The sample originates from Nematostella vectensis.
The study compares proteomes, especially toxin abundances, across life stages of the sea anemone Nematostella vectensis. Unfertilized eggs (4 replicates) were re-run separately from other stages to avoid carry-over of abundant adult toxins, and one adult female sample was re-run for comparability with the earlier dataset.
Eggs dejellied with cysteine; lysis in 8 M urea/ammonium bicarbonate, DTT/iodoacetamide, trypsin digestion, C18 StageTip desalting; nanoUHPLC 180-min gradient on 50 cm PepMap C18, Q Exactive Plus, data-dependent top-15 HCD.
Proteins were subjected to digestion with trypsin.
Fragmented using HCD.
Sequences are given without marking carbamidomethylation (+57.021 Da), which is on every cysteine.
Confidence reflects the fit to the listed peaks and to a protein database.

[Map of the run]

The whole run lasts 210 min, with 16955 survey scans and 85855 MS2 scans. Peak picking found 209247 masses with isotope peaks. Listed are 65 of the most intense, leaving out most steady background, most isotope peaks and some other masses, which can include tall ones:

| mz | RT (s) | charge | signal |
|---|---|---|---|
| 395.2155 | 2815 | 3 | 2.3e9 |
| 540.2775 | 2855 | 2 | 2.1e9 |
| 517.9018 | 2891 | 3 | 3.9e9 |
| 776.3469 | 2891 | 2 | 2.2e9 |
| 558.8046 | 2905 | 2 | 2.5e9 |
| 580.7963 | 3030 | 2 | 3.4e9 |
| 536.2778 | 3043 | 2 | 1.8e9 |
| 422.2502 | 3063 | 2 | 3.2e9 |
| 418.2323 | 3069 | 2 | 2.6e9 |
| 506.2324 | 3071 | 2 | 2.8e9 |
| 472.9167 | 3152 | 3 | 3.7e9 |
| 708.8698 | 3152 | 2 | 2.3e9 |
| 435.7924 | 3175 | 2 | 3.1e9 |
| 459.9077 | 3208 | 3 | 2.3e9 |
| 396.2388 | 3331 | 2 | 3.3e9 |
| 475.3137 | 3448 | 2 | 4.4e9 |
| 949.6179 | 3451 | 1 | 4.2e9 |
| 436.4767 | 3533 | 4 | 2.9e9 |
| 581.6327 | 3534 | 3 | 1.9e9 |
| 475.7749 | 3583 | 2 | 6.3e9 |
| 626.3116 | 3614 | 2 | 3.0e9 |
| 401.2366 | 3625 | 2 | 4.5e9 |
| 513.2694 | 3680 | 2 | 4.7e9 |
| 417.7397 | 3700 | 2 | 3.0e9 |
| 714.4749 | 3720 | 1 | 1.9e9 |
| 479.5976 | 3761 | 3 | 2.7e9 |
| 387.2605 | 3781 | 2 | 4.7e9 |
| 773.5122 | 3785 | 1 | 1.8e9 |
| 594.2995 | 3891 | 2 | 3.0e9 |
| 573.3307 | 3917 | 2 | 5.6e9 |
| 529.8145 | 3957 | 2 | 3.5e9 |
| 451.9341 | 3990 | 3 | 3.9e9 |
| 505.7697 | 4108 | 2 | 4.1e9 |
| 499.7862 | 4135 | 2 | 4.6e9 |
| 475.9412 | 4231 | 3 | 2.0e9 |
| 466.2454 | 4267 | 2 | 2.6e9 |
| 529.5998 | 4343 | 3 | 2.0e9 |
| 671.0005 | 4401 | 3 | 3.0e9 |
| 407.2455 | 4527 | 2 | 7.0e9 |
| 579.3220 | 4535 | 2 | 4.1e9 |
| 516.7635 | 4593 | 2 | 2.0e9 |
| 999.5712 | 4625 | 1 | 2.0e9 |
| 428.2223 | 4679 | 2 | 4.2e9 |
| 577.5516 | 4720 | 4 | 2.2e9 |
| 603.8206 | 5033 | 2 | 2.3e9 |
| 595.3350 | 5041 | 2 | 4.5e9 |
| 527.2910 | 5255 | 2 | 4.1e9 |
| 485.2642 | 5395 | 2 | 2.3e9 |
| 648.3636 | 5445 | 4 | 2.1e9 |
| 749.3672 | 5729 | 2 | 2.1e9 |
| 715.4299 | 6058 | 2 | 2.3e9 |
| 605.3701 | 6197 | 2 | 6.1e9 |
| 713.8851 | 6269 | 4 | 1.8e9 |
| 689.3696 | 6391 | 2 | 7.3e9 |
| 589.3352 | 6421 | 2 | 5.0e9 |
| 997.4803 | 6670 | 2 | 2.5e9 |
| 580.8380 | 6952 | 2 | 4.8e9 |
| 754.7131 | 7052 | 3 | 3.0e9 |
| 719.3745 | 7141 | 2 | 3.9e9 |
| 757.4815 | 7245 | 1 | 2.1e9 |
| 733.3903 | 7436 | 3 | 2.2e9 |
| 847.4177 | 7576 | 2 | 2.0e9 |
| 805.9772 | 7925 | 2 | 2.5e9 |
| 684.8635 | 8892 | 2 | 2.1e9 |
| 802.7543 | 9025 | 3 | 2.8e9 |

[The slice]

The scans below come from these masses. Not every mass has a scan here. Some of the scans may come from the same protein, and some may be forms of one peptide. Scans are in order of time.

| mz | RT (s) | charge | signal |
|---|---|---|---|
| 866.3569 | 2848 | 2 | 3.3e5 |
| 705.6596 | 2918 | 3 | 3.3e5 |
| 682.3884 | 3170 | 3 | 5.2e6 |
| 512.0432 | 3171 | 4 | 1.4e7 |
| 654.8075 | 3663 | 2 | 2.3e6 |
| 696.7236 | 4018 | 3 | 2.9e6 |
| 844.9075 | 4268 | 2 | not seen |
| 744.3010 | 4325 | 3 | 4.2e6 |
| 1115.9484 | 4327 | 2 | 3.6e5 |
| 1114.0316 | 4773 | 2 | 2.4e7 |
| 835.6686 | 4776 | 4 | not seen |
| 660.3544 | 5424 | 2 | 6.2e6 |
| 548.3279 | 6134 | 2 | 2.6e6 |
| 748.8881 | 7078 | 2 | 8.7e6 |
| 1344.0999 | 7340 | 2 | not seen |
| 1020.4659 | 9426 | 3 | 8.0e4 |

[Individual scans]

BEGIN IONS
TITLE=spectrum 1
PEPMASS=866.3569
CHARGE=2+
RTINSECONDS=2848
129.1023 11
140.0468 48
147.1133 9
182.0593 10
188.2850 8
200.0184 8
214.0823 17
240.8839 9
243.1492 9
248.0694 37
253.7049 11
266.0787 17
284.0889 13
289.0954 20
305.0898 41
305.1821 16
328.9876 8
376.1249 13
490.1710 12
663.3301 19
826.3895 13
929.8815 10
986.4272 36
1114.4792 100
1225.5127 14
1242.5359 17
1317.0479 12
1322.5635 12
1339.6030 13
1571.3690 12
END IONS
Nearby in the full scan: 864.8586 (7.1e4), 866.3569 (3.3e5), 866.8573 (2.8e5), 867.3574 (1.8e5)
Suggested sequence: SCGANQGACYTEQSAK - secure, 99%
Identified fragments: 1114.4792 (y10), 305.0898 (b3), 248.0694 (b2), 986.4272 (y8), 289.0954 (int CGA), 663.3301 (y6), 1242.5359 (y11), 305.1821 (y3), 1225.5127 (y11-NH3), 376.1249 (b4), 826.3895 (y7), 490.1710 (b5), 129.1023 (y1-H2O), 147.1133 (y1)

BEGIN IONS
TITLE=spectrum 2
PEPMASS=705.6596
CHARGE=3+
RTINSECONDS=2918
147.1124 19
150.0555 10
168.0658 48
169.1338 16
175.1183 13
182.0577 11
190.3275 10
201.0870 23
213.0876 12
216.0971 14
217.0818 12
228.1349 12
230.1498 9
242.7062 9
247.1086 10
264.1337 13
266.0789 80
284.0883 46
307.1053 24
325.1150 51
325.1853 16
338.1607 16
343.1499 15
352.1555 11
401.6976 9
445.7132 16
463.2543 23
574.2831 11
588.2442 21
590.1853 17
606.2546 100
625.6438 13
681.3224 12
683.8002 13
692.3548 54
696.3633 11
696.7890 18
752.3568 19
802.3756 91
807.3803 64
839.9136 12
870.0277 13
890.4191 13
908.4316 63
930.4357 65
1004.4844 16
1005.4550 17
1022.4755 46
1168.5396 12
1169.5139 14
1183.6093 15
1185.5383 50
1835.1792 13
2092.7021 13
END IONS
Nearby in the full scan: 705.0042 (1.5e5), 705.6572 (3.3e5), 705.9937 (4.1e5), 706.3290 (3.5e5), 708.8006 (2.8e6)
Suggested sequence: KTECSPVQYNTDTQTNTK - secure, 99%
Identified fragments: 606.2546 (b5), 802.3756 (b7), 930.4357 (b8), 807.3803 (y7), 908.4316 (y8), 692.3548 (y6), 1185.5383 (y10), 1022.4755 (y9), 463.2543 (y4), 588.2442 (b5-H2O), 147.1124 (y1), 1005.4550 (y9-NH3), 445.7132 (y8-H2O²⁺), 325.1853 (int PVQ), 343.1499 (b6-H2O²⁺), 216.0971 (int NT), 890.4191 (y8-H2O), 217.0818 (int TD), 228.1349 (int VQ), 574.2831 (y5-NH3), 352.1555 (b6²⁺), 230.1498 (b2)

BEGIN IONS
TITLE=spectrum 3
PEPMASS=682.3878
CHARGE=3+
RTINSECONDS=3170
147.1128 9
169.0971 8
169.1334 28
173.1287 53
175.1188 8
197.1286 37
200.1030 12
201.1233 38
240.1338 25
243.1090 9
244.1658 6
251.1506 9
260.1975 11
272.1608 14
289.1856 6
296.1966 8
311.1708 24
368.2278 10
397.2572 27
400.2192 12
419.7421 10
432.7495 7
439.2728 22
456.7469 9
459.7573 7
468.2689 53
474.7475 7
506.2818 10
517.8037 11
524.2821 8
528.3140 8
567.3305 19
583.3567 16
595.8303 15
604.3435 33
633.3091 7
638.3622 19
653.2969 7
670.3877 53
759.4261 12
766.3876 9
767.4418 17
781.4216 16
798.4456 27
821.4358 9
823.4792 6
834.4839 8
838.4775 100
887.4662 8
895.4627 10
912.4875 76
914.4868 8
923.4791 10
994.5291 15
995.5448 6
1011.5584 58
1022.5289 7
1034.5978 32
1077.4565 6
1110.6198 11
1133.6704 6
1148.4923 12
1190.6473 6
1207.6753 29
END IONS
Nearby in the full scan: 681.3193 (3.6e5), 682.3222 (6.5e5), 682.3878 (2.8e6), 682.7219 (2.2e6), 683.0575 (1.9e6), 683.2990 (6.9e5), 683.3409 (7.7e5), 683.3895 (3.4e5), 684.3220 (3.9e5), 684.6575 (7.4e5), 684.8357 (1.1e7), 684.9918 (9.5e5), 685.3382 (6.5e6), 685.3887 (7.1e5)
Suggested sequence: SLAQKPAAAPVVNQSSVHLK - secure, 99%
Identified fragments: 838.4775 (b9), 912.4875 (y8), 1011.5584 (y9), 468.2689 (b10²⁺), 173.1287 (a2), 670.3877 (y6), 201.1233 (b2), 197.1286 (int PV), 604.3435 (y11²⁺), 1034.5978 (b11), 1207.6753 (y11), 169.1334 (int PV-CO), 397.2572 (y3), 798.4456 (y7), 240.1338 (int PAA), 311.1708 (int PAAA), 767.4418 (b8), 781.4216 (y7-NH3), 583.3567 (y5), 595.8303 (y11-NH3²⁺), 994.5291 (y9-NH3), 272.1608 (b3), 400.2192 (b4), 759.4261 (y15²⁺), 200.1030 (int AQ), 517.8037 (b11²⁺), 260.1975 (y2), 1110.6198 (y10), 419.7421 (b9²⁺), 368.2278 (int KPAA), 895.4627 (y8-NH3), 506.2818 (y9²⁺), 456.7469 (y8²⁺), 147.1128 (y1), 251.1506 (int HL), 243.1090 (int NQ), 296.1966 (int PVV), 528.3140 (b5), 169.0971 (int PA), 459.7573 (b10-NH3²⁺), 823.4792 (y16²⁺), 1190.6473 (y11-NH3), 244.1658 (a3), 1133.6704 (b12)

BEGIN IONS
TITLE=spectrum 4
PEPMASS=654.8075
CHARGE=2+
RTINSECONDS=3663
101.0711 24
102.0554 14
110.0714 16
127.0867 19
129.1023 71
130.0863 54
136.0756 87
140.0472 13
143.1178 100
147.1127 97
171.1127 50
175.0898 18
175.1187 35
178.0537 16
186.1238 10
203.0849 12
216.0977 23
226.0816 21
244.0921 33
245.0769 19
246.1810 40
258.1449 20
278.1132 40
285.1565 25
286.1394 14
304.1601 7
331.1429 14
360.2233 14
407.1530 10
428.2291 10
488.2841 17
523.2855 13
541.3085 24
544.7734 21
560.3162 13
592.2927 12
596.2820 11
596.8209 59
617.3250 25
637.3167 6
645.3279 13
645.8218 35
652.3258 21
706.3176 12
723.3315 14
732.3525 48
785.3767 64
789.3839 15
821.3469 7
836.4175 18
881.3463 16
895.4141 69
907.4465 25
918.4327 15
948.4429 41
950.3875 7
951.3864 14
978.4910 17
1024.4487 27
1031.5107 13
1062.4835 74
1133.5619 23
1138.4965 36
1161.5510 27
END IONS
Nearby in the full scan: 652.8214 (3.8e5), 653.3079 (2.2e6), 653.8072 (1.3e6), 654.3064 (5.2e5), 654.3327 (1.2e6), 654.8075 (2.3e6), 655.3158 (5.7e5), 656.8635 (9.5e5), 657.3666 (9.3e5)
Suggested sequence: AVNEYDEALER - secure, 99%
Identified fragments: 143.1178 (a2), 136.0756 (Imm-Y), 895.4141 (y7), 171.1127 (b2), 732.3525 (y6), 1138.4965 (y9), 175.1187 (y1), 1024.4487 (y8), 617.3250 (y5), 285.1565 (b3), 488.2841 (y4), 102.0554 (Imm-E), 407.1530 (int NEY), 821.3469 (b7), 304.1601 (y2)

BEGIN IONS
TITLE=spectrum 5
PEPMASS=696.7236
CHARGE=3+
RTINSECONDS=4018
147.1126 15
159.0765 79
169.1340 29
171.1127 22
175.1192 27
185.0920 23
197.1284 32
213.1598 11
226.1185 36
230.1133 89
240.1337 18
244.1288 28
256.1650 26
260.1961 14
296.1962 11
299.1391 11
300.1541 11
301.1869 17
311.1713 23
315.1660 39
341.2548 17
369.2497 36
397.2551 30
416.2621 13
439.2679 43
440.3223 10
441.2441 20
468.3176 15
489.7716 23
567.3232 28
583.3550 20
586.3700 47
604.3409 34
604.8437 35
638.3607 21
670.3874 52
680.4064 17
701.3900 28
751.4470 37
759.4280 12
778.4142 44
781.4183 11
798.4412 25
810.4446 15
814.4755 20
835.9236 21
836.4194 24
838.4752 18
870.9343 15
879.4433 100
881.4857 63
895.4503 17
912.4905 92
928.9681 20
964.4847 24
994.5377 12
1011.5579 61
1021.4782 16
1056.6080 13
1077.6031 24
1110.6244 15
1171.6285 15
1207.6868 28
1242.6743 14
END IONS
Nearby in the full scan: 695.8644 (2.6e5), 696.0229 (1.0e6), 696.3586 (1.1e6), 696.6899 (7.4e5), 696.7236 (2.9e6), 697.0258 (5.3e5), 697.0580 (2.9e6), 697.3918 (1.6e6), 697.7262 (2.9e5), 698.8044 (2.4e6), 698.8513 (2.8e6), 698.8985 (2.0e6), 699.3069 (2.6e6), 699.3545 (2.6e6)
Against scan 3, this peptide measures about 43.01 Da heavier. The peaks in common include scan 3's y6, y7, y8, y9, y10, y11, y11²⁺ and y15²⁺. Moved by the same mass, divided by the ion's charge: that scan's b2 to 244.1288, b3 to 315.1660, b8 to 810.4446, b9 to 881.4857, b9²⁺ to 441.2441.
Suggested sequence: (carb)-SLAQKPAAAPVVNQSSVHLK - probable, 90%
Identified fragments: 912.4905 (y8), 881.4857 (b9), 1011.5579 (y9), 670.3874 (y6), 315.1660 (b3), 226.1185 (b2-H2O), 604.8437 (y11²⁺ isotope), 604.3409 (y11²⁺), 197.1284 (int PV), 397.2551 (y3), 169.1340 (int PV-CO), 1207.6868 (y11), 244.1288 (b2), 798.4412 (y7), 1077.6031 (b11), 311.1713 (int PAAA), 489.7716 (b10²⁺), 441.2441 (b9²⁺), 583.3550 (y5), 240.1337 (int PAA), 810.4446 (b8), 147.1126 (y1), 1110.6244 (y10), 260.1961 (y2), 994.5377 (y9-NH3), 759.4280 (y15²⁺), 781.4183 (y7-NH3), 296.1962 (int PVV)

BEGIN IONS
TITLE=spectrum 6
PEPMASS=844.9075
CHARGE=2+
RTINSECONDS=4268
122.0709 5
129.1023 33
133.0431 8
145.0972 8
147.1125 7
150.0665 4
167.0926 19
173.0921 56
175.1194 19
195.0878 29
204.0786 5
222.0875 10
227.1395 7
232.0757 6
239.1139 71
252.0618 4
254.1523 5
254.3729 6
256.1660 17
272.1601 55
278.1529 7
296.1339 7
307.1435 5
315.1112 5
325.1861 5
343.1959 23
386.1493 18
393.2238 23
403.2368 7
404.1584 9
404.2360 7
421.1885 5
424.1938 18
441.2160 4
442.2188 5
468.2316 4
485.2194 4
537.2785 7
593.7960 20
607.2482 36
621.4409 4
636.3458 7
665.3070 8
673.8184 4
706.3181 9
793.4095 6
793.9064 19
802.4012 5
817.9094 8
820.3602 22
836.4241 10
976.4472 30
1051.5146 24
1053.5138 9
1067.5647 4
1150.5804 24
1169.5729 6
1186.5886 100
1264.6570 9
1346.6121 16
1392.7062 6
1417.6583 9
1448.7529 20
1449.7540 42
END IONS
Suggested sequence: TAVACPLGVNVGENCK - secure, 99%
Identified fragments: 1186.5886 (y11), 173.0921 (b2), 272.1601 (b3), 607.2482 (y5), 129.1023 (y1-H2O), 976.4472 (y9), 343.1959 (b4), 820.3602 (y7), 593.7960 (y11²⁺), 1346.6121 (y12), 1417.6583 (y13), 706.3181 (y6), 404.1584 (y3-NH3), 133.0431 (Imm-C(cam)), 665.3070 (y12-NH3²⁺), 145.0972 (a2), 147.1125 (y1), 1169.5729 (y11-NH3), 232.0757 (int AC), 421.1885 (y3), 204.0786 (int AC-CO), 325.1861 (b4-H2O), 254.1523 (b3-H2O), 307.1435 (y2), 485.2194 (b5-H2O), 673.8184 (y12²⁺)

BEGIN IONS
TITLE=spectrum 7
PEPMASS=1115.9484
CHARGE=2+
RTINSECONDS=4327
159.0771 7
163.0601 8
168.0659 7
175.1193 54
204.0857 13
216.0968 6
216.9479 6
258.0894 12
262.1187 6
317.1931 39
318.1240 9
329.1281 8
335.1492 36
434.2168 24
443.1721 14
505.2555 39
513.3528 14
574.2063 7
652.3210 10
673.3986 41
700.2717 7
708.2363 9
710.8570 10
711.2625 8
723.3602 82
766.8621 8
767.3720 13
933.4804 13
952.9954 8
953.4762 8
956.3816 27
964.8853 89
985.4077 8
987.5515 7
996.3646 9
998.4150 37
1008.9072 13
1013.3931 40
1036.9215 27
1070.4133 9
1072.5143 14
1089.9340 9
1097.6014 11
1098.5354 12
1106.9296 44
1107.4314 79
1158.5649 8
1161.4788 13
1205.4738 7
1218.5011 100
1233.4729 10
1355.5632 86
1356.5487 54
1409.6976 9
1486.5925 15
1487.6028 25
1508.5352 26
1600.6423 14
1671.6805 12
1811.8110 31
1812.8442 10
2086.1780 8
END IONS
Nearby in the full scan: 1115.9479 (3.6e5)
Suggested sequence: SAGSPCANMHGYCDAFAVCR - secure, 99%
Identified fragments: 1218.5011 (y10), 964.8853 (y16²⁺), 1355.5632 (y11), 723.3602 (y6), 1107.4314 (prec-NH3²⁺), 175.1193 (y1), 1106.9296 (prec-H2O²⁺), 1013.3931 (b10), 505.2555 (y4), 998.4150 (y8), 335.1492 (y2), 1036.9215 (y18²⁺), 956.3816 (y16-NH3²⁺), 1508.5352 (b14), 1487.6028 (y12 isotope), 434.2168 (y3), 1486.5925 (y12), 1600.6423 (y13), 443.1721 (int PCAN), 1161.4788 (y9), 258.0894 (int PC), 1671.6805 (y14), 1233.4729 (b12), 652.3210 (y5), 318.1240 (y2-NH3), 996.3646 (b10-NH3), 1070.4133 (b11), 329.1281 (int PCA), 1205.4738 (a12), 159.0771 (b2), 574.2063 (int PCANM), 216.0968 (b3)

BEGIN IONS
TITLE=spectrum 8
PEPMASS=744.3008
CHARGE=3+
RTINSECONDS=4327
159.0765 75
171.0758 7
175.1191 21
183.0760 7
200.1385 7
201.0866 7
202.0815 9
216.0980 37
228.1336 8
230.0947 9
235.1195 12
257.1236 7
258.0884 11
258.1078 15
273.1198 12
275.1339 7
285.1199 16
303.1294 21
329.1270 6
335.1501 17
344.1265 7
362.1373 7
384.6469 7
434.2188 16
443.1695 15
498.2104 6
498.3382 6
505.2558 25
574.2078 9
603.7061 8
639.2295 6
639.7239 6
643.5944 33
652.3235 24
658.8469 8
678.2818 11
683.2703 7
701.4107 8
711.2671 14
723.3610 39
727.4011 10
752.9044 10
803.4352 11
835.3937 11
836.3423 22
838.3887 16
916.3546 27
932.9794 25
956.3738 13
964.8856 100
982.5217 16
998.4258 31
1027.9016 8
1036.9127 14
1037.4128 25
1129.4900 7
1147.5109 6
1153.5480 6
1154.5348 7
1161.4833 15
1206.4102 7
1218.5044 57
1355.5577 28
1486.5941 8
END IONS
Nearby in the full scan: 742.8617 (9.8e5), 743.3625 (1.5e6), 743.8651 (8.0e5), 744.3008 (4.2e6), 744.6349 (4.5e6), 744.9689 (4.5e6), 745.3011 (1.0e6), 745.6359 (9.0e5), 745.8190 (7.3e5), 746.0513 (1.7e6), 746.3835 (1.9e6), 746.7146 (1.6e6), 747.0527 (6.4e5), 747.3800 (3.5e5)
Same neutral mass as scan 7, at another charge and at about the same time. The peaks in common include scan 7's y6, y8, y9, y10, y11, y12, y16²⁺ and y18²⁺.
Suggested sequence: SAGSPCANMHGYCDAFAVCR - secure, 99%
Identified fragments: 964.8856 (y16²⁺), 159.0765 (b2), 1218.5044 (y10), 723.3610 (y6), 216.0980 (b3), 998.4258 (y8), 1355.5577 (y11), 916.3546 (y15²⁺), 1037.4128 (y18²⁺ isotope), 505.2558 (y4), 652.3235 (y5), 836.3423 (y14²⁺), 303.1294 (b4), 175.1191 (y1), 335.1501 (y2), 285.1199 (b4-H2O), 838.3887 (y7), 434.2188 (y3), 443.1695 (int PCAN), 1161.4833 (y9), 711.2671 (int PCANMH), 1036.9127 (y18²⁺), 956.3738 (y16-NH3²⁺), 678.2818 (y11²⁺), 258.0884 (int PC), 574.2078 (int PCANM), 230.0947 (int PC-CO), 1027.9016 (y18-H2O²⁺), 1486.5941 (y12), 275.1339 (a4), 329.1270 (int PCA)

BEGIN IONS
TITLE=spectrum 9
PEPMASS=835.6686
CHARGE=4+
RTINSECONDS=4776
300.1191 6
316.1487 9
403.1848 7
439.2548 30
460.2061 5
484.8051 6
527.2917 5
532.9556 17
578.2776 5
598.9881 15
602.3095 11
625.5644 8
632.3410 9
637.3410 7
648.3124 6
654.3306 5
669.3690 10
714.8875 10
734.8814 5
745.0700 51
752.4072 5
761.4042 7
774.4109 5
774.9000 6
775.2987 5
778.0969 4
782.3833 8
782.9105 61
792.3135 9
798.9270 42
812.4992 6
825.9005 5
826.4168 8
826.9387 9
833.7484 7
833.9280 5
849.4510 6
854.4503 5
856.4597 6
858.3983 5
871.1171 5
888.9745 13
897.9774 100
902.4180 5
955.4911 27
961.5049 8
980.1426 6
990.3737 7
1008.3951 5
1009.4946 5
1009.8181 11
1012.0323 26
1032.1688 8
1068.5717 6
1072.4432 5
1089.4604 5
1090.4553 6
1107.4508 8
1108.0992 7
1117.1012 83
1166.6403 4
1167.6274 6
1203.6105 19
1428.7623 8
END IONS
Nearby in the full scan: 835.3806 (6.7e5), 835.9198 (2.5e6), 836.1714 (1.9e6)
Suggested sequence: SDISSGNMDTVPIIDPTPAPKPSYPSRPAGSGK - probable, 90%
Identified fragments: 897.9774 (y18²⁺), 1117.1012 (y22²⁺), 745.0700 (y22³⁺), 798.9270 (y16²⁺), 439.2548 (int PIID), 955.4911 (y19²⁺), 1012.0323 (y20²⁺), 1203.6105 (y12), 532.9556 (y16³⁺), 598.9881 (y18³⁺), 888.9745 (y18-H2O²⁺), 602.3095 (y12²⁺), 714.8875 (y14²⁺), 792.3135 (b8), 316.1487 (b3), 1428.7623 (y14), 1107.4508 (b11), 990.3737 (b10-H2O), 637.3410 (y19³⁺), 403.1848 (b4), 1108.0992 (y22-H2O²⁺), 849.4510 (y17²⁺), 856.4597 (y9), 1090.4553 (b11-H2O isotope), 1068.5717 (y21²⁺), 1089.4604 (b11-H2O), 775.2987 (b8-NH3), 1008.3951 (b10), 778.0969 (y23³⁺), 1166.6403 (y23²⁺)

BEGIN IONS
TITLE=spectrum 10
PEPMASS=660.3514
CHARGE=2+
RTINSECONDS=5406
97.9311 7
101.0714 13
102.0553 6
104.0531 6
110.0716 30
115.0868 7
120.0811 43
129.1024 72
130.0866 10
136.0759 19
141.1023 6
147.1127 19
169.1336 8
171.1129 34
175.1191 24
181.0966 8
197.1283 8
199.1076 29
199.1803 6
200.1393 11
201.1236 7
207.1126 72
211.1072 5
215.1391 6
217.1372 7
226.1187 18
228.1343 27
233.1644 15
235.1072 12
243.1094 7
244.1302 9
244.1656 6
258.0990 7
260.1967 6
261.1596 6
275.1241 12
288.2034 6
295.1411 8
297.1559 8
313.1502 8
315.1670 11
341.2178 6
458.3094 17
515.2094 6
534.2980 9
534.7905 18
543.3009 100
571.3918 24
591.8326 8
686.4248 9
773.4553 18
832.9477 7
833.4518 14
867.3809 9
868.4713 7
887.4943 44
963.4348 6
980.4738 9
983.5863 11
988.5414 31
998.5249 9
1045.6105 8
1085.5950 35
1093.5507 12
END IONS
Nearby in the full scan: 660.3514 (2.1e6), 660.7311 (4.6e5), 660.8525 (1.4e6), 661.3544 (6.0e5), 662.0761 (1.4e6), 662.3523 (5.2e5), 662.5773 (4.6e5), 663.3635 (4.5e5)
Suggested sequence: SFPTNSDIGLLR - secure, 99%
Identified fragments: 543.3009 (y10²⁺), 207.1126 (a2), 887.4943 (y8), 120.0811 (Imm-F), 1085.5950 (y10), 171.1129 (int IG), 988.5414 (y9), 199.1076 (int PT), 571.3918 (y5), 175.1191 (y1), 534.7905 (y10-NH3²⁺), 773.4553 (y7), 458.3094 (y4), 235.1072 (b2), 534.2980 (y10-H2O²⁺), 686.4248 (y6), 181.0966 (int PT-H2O), 295.1411 (int PTN-H2O), 313.1502 (int PTN), 288.2034 (y2), 515.2094 (int PTNSD)

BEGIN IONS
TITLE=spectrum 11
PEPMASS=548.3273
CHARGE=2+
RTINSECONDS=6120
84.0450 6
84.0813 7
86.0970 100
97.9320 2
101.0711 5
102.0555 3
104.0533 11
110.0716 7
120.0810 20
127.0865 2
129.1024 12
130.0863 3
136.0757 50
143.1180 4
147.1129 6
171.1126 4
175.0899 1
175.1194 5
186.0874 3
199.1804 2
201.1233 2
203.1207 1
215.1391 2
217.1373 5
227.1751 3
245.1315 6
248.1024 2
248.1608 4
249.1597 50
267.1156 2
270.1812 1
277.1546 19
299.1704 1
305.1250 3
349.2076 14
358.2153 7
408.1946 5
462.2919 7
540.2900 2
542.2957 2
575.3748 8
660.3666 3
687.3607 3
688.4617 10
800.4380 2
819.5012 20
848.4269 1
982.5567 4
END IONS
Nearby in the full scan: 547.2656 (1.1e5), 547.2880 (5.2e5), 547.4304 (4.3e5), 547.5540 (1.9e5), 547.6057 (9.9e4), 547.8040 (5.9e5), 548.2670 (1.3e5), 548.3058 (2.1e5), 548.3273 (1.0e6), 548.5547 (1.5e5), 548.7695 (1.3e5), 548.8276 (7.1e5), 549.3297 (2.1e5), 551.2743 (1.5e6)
Suggested sequence: LYMLLITTK - secure, 99%
Identified fragments: 86.0970 (Imm-L/I), 136.0757 (Imm-Y), 249.1597 (a2), 819.5012 (y7), 277.1546 (b2), 349.2076 (y3), 129.1024 (y1-H2O), 104.0533 (Imm-M), 688.4617 (y6), 575.3748 (y5), 358.2153 (int MLL), 462.2919 (y4), 84.0813 (Imm-K-NH3), 245.1315 (int ML), 147.1129 (y1), 217.1373 (int ML-CO), 408.1946 (b3), 248.1608 (y2), 982.5567 (y8), 227.1751 (int LL), 130.0863 (y1-NH3), 199.1804 (int LL-CO), 215.1391 (int IT)

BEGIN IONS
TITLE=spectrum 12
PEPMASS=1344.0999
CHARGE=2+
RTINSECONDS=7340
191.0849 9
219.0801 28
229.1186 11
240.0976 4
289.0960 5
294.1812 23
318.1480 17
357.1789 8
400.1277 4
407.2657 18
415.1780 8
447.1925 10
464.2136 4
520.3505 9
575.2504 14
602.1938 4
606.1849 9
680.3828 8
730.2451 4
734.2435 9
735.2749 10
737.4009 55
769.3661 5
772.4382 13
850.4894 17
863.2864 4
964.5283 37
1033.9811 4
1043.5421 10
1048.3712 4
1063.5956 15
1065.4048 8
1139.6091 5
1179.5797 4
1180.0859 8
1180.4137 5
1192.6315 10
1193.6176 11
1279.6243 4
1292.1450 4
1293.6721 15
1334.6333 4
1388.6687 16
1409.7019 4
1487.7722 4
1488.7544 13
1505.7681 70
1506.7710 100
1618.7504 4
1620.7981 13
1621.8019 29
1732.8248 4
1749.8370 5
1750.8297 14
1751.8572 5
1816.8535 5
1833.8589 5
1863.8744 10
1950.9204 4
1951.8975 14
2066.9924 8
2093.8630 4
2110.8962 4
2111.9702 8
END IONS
Suggested sequence: SMVEQCSNEDPDTEVNLGCLLFK with an M+2 precursor - secure, 99%
Identified fragments: 1506.7710 (y13 isotope), 1505.7681 (y13), 737.4009 (y6), 964.5283 (y8), 1621.8019 (y14 isotope), 219.0801 (b2), 294.1812 (y2), 407.2657 (y3), 318.1480 (b3), 850.4894 (y7), 1063.5956 (y9), 1293.6721 (y11), 1750.8297 (y15 isotope), 575.2504 (b5), 1488.7544 (y13-NH3), 1620.7981 (y14), 229.1186 (int VE), 1192.6315 (y10), 447.1925 (b4), 735.2749 (b6), 1863.8744 (y16), 520.3505 (y4), 191.0849 (a2), 680.3828 (y5), 1065.4048 (b9), 357.1789 (int VEQ), 289.0960 (int QC), 1749.8370 (y15), 1180.4137 (b10), 1732.8248 (y15-NH3), 1487.7722 (y13-H2O), 1048.3712 (b9-NH3), 1950.9204 (y17)

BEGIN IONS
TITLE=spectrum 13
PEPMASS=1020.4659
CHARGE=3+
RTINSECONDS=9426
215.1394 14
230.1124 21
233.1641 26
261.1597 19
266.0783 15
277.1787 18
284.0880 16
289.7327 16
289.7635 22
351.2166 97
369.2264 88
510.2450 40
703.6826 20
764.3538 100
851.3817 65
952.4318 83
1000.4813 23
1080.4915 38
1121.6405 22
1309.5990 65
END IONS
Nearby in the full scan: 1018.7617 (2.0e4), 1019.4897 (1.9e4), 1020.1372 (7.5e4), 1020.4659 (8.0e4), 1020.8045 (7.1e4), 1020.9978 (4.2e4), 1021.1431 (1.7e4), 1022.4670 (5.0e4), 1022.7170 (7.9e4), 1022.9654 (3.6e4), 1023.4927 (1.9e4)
Suggested sequence: FLQ(deam)PYMYDFLDAMITQQTSPEEAYR with an M+1 precursor - favoured, 65%; else FLQPYMYDFLDAMITQQTSPEEAYR with an M+2 precursor - outside chance, 25%
Identified fragments for the leading candidate: 764.3538 (y6), 952.4318 (y8), 851.3817 (y7), 1309.5990 (y11), 1080.4915 (y9), 233.1641 (a2), 1000.4813 (y17²⁺), 230.1124 (int TQ), 261.1597 (b2), 215.1394 (int IT)

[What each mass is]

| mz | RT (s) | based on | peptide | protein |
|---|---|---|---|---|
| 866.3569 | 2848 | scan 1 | SCGANQGACYTEQSAK | MRH domain-containing protein (A7RPB2) |
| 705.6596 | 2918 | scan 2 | KTECSPVQYNTDTQTNTK | MRH domain-containing protein (A7RPB2) |
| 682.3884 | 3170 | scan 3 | SLAQKPAAAPVVNQSSVHLK | Coatomer subunit delta (A7SRJ1) |
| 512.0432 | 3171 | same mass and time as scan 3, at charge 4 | SLAQKPAAAPVVNQSSVHLK | Coatomer subunit delta (A7SRJ1) |
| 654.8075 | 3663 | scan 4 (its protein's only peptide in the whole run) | AVNEYDEALER | Tetratricopeptide repeat protein 30 (A7RJI3) (rests on one peptide) |
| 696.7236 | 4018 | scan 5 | (carb)-SLAQKPAAAPVVNQSSVHLK | Coatomer subunit delta (A7SRJ1) |
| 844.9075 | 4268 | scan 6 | TAVACPLGVNVGENCK | MRH domain-containing protein (A7RPB2) |
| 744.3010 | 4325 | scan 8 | SAGSPCANMHGYCDAFAVCR | ADAM10 endopeptidase (A7SZR7) |
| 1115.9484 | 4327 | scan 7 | SAGSPCANMHGYCDAFAVCR | ADAM10 endopeptidase (A7SZR7) |
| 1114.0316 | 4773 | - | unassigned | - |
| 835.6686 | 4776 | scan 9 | SDISSGNMDTVPIIDPTPAPKPSYPSRPAGSGK | Coatomer subunit delta (A7SRJ1) |
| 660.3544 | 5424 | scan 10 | SFPTNSDIGLLR | Coatomer subunit delta (A7SRJ1) |
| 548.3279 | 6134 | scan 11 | LYMLLITTK | Coatomer subunit delta (A7SRJ1) |
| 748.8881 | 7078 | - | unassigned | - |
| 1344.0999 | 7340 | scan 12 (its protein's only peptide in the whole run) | SMVEQCSNEDPDTEVNLGCLLFK with an M+2 precursor | Tetratricopeptide repeat protein 30 (A7RJI3) (rests on one peptide) |
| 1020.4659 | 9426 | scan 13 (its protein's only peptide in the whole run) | FLQ(deam)PYMYDFLDAMITQQTSPEEAYR with an M+1 precursor (uncertain) | Tetratricopeptide repeat protein 30 (A7RJI3) (rests on one peptide) |

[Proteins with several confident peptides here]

- Scans 1, 2 and 6: 3 peptides of MRH domain-containing protein (NEMVEDRAFT_v1g200061, A7RPB2). These scans cover residues 609-624, 1302-1317 and 1714-1731 of its 2285 residues.
- Scans 3, 5, 9, 10 and 11: 4 peptides of Coatomer subunit delta (NEMVEDRAFT_v1g192736, A7SRJ1). These scans cover residues 67-75, 199-231, 263-282 and 357-368 of its 516 residues.
- Scans 4, 12 and 13: 3 peptides of Tetratricopeptide repeat protein 30 (NEMVEDRAFT_v1g159517, A7RJI3). These scans cover residues 130-152, 339-363 and 398-408 of its 647 residues.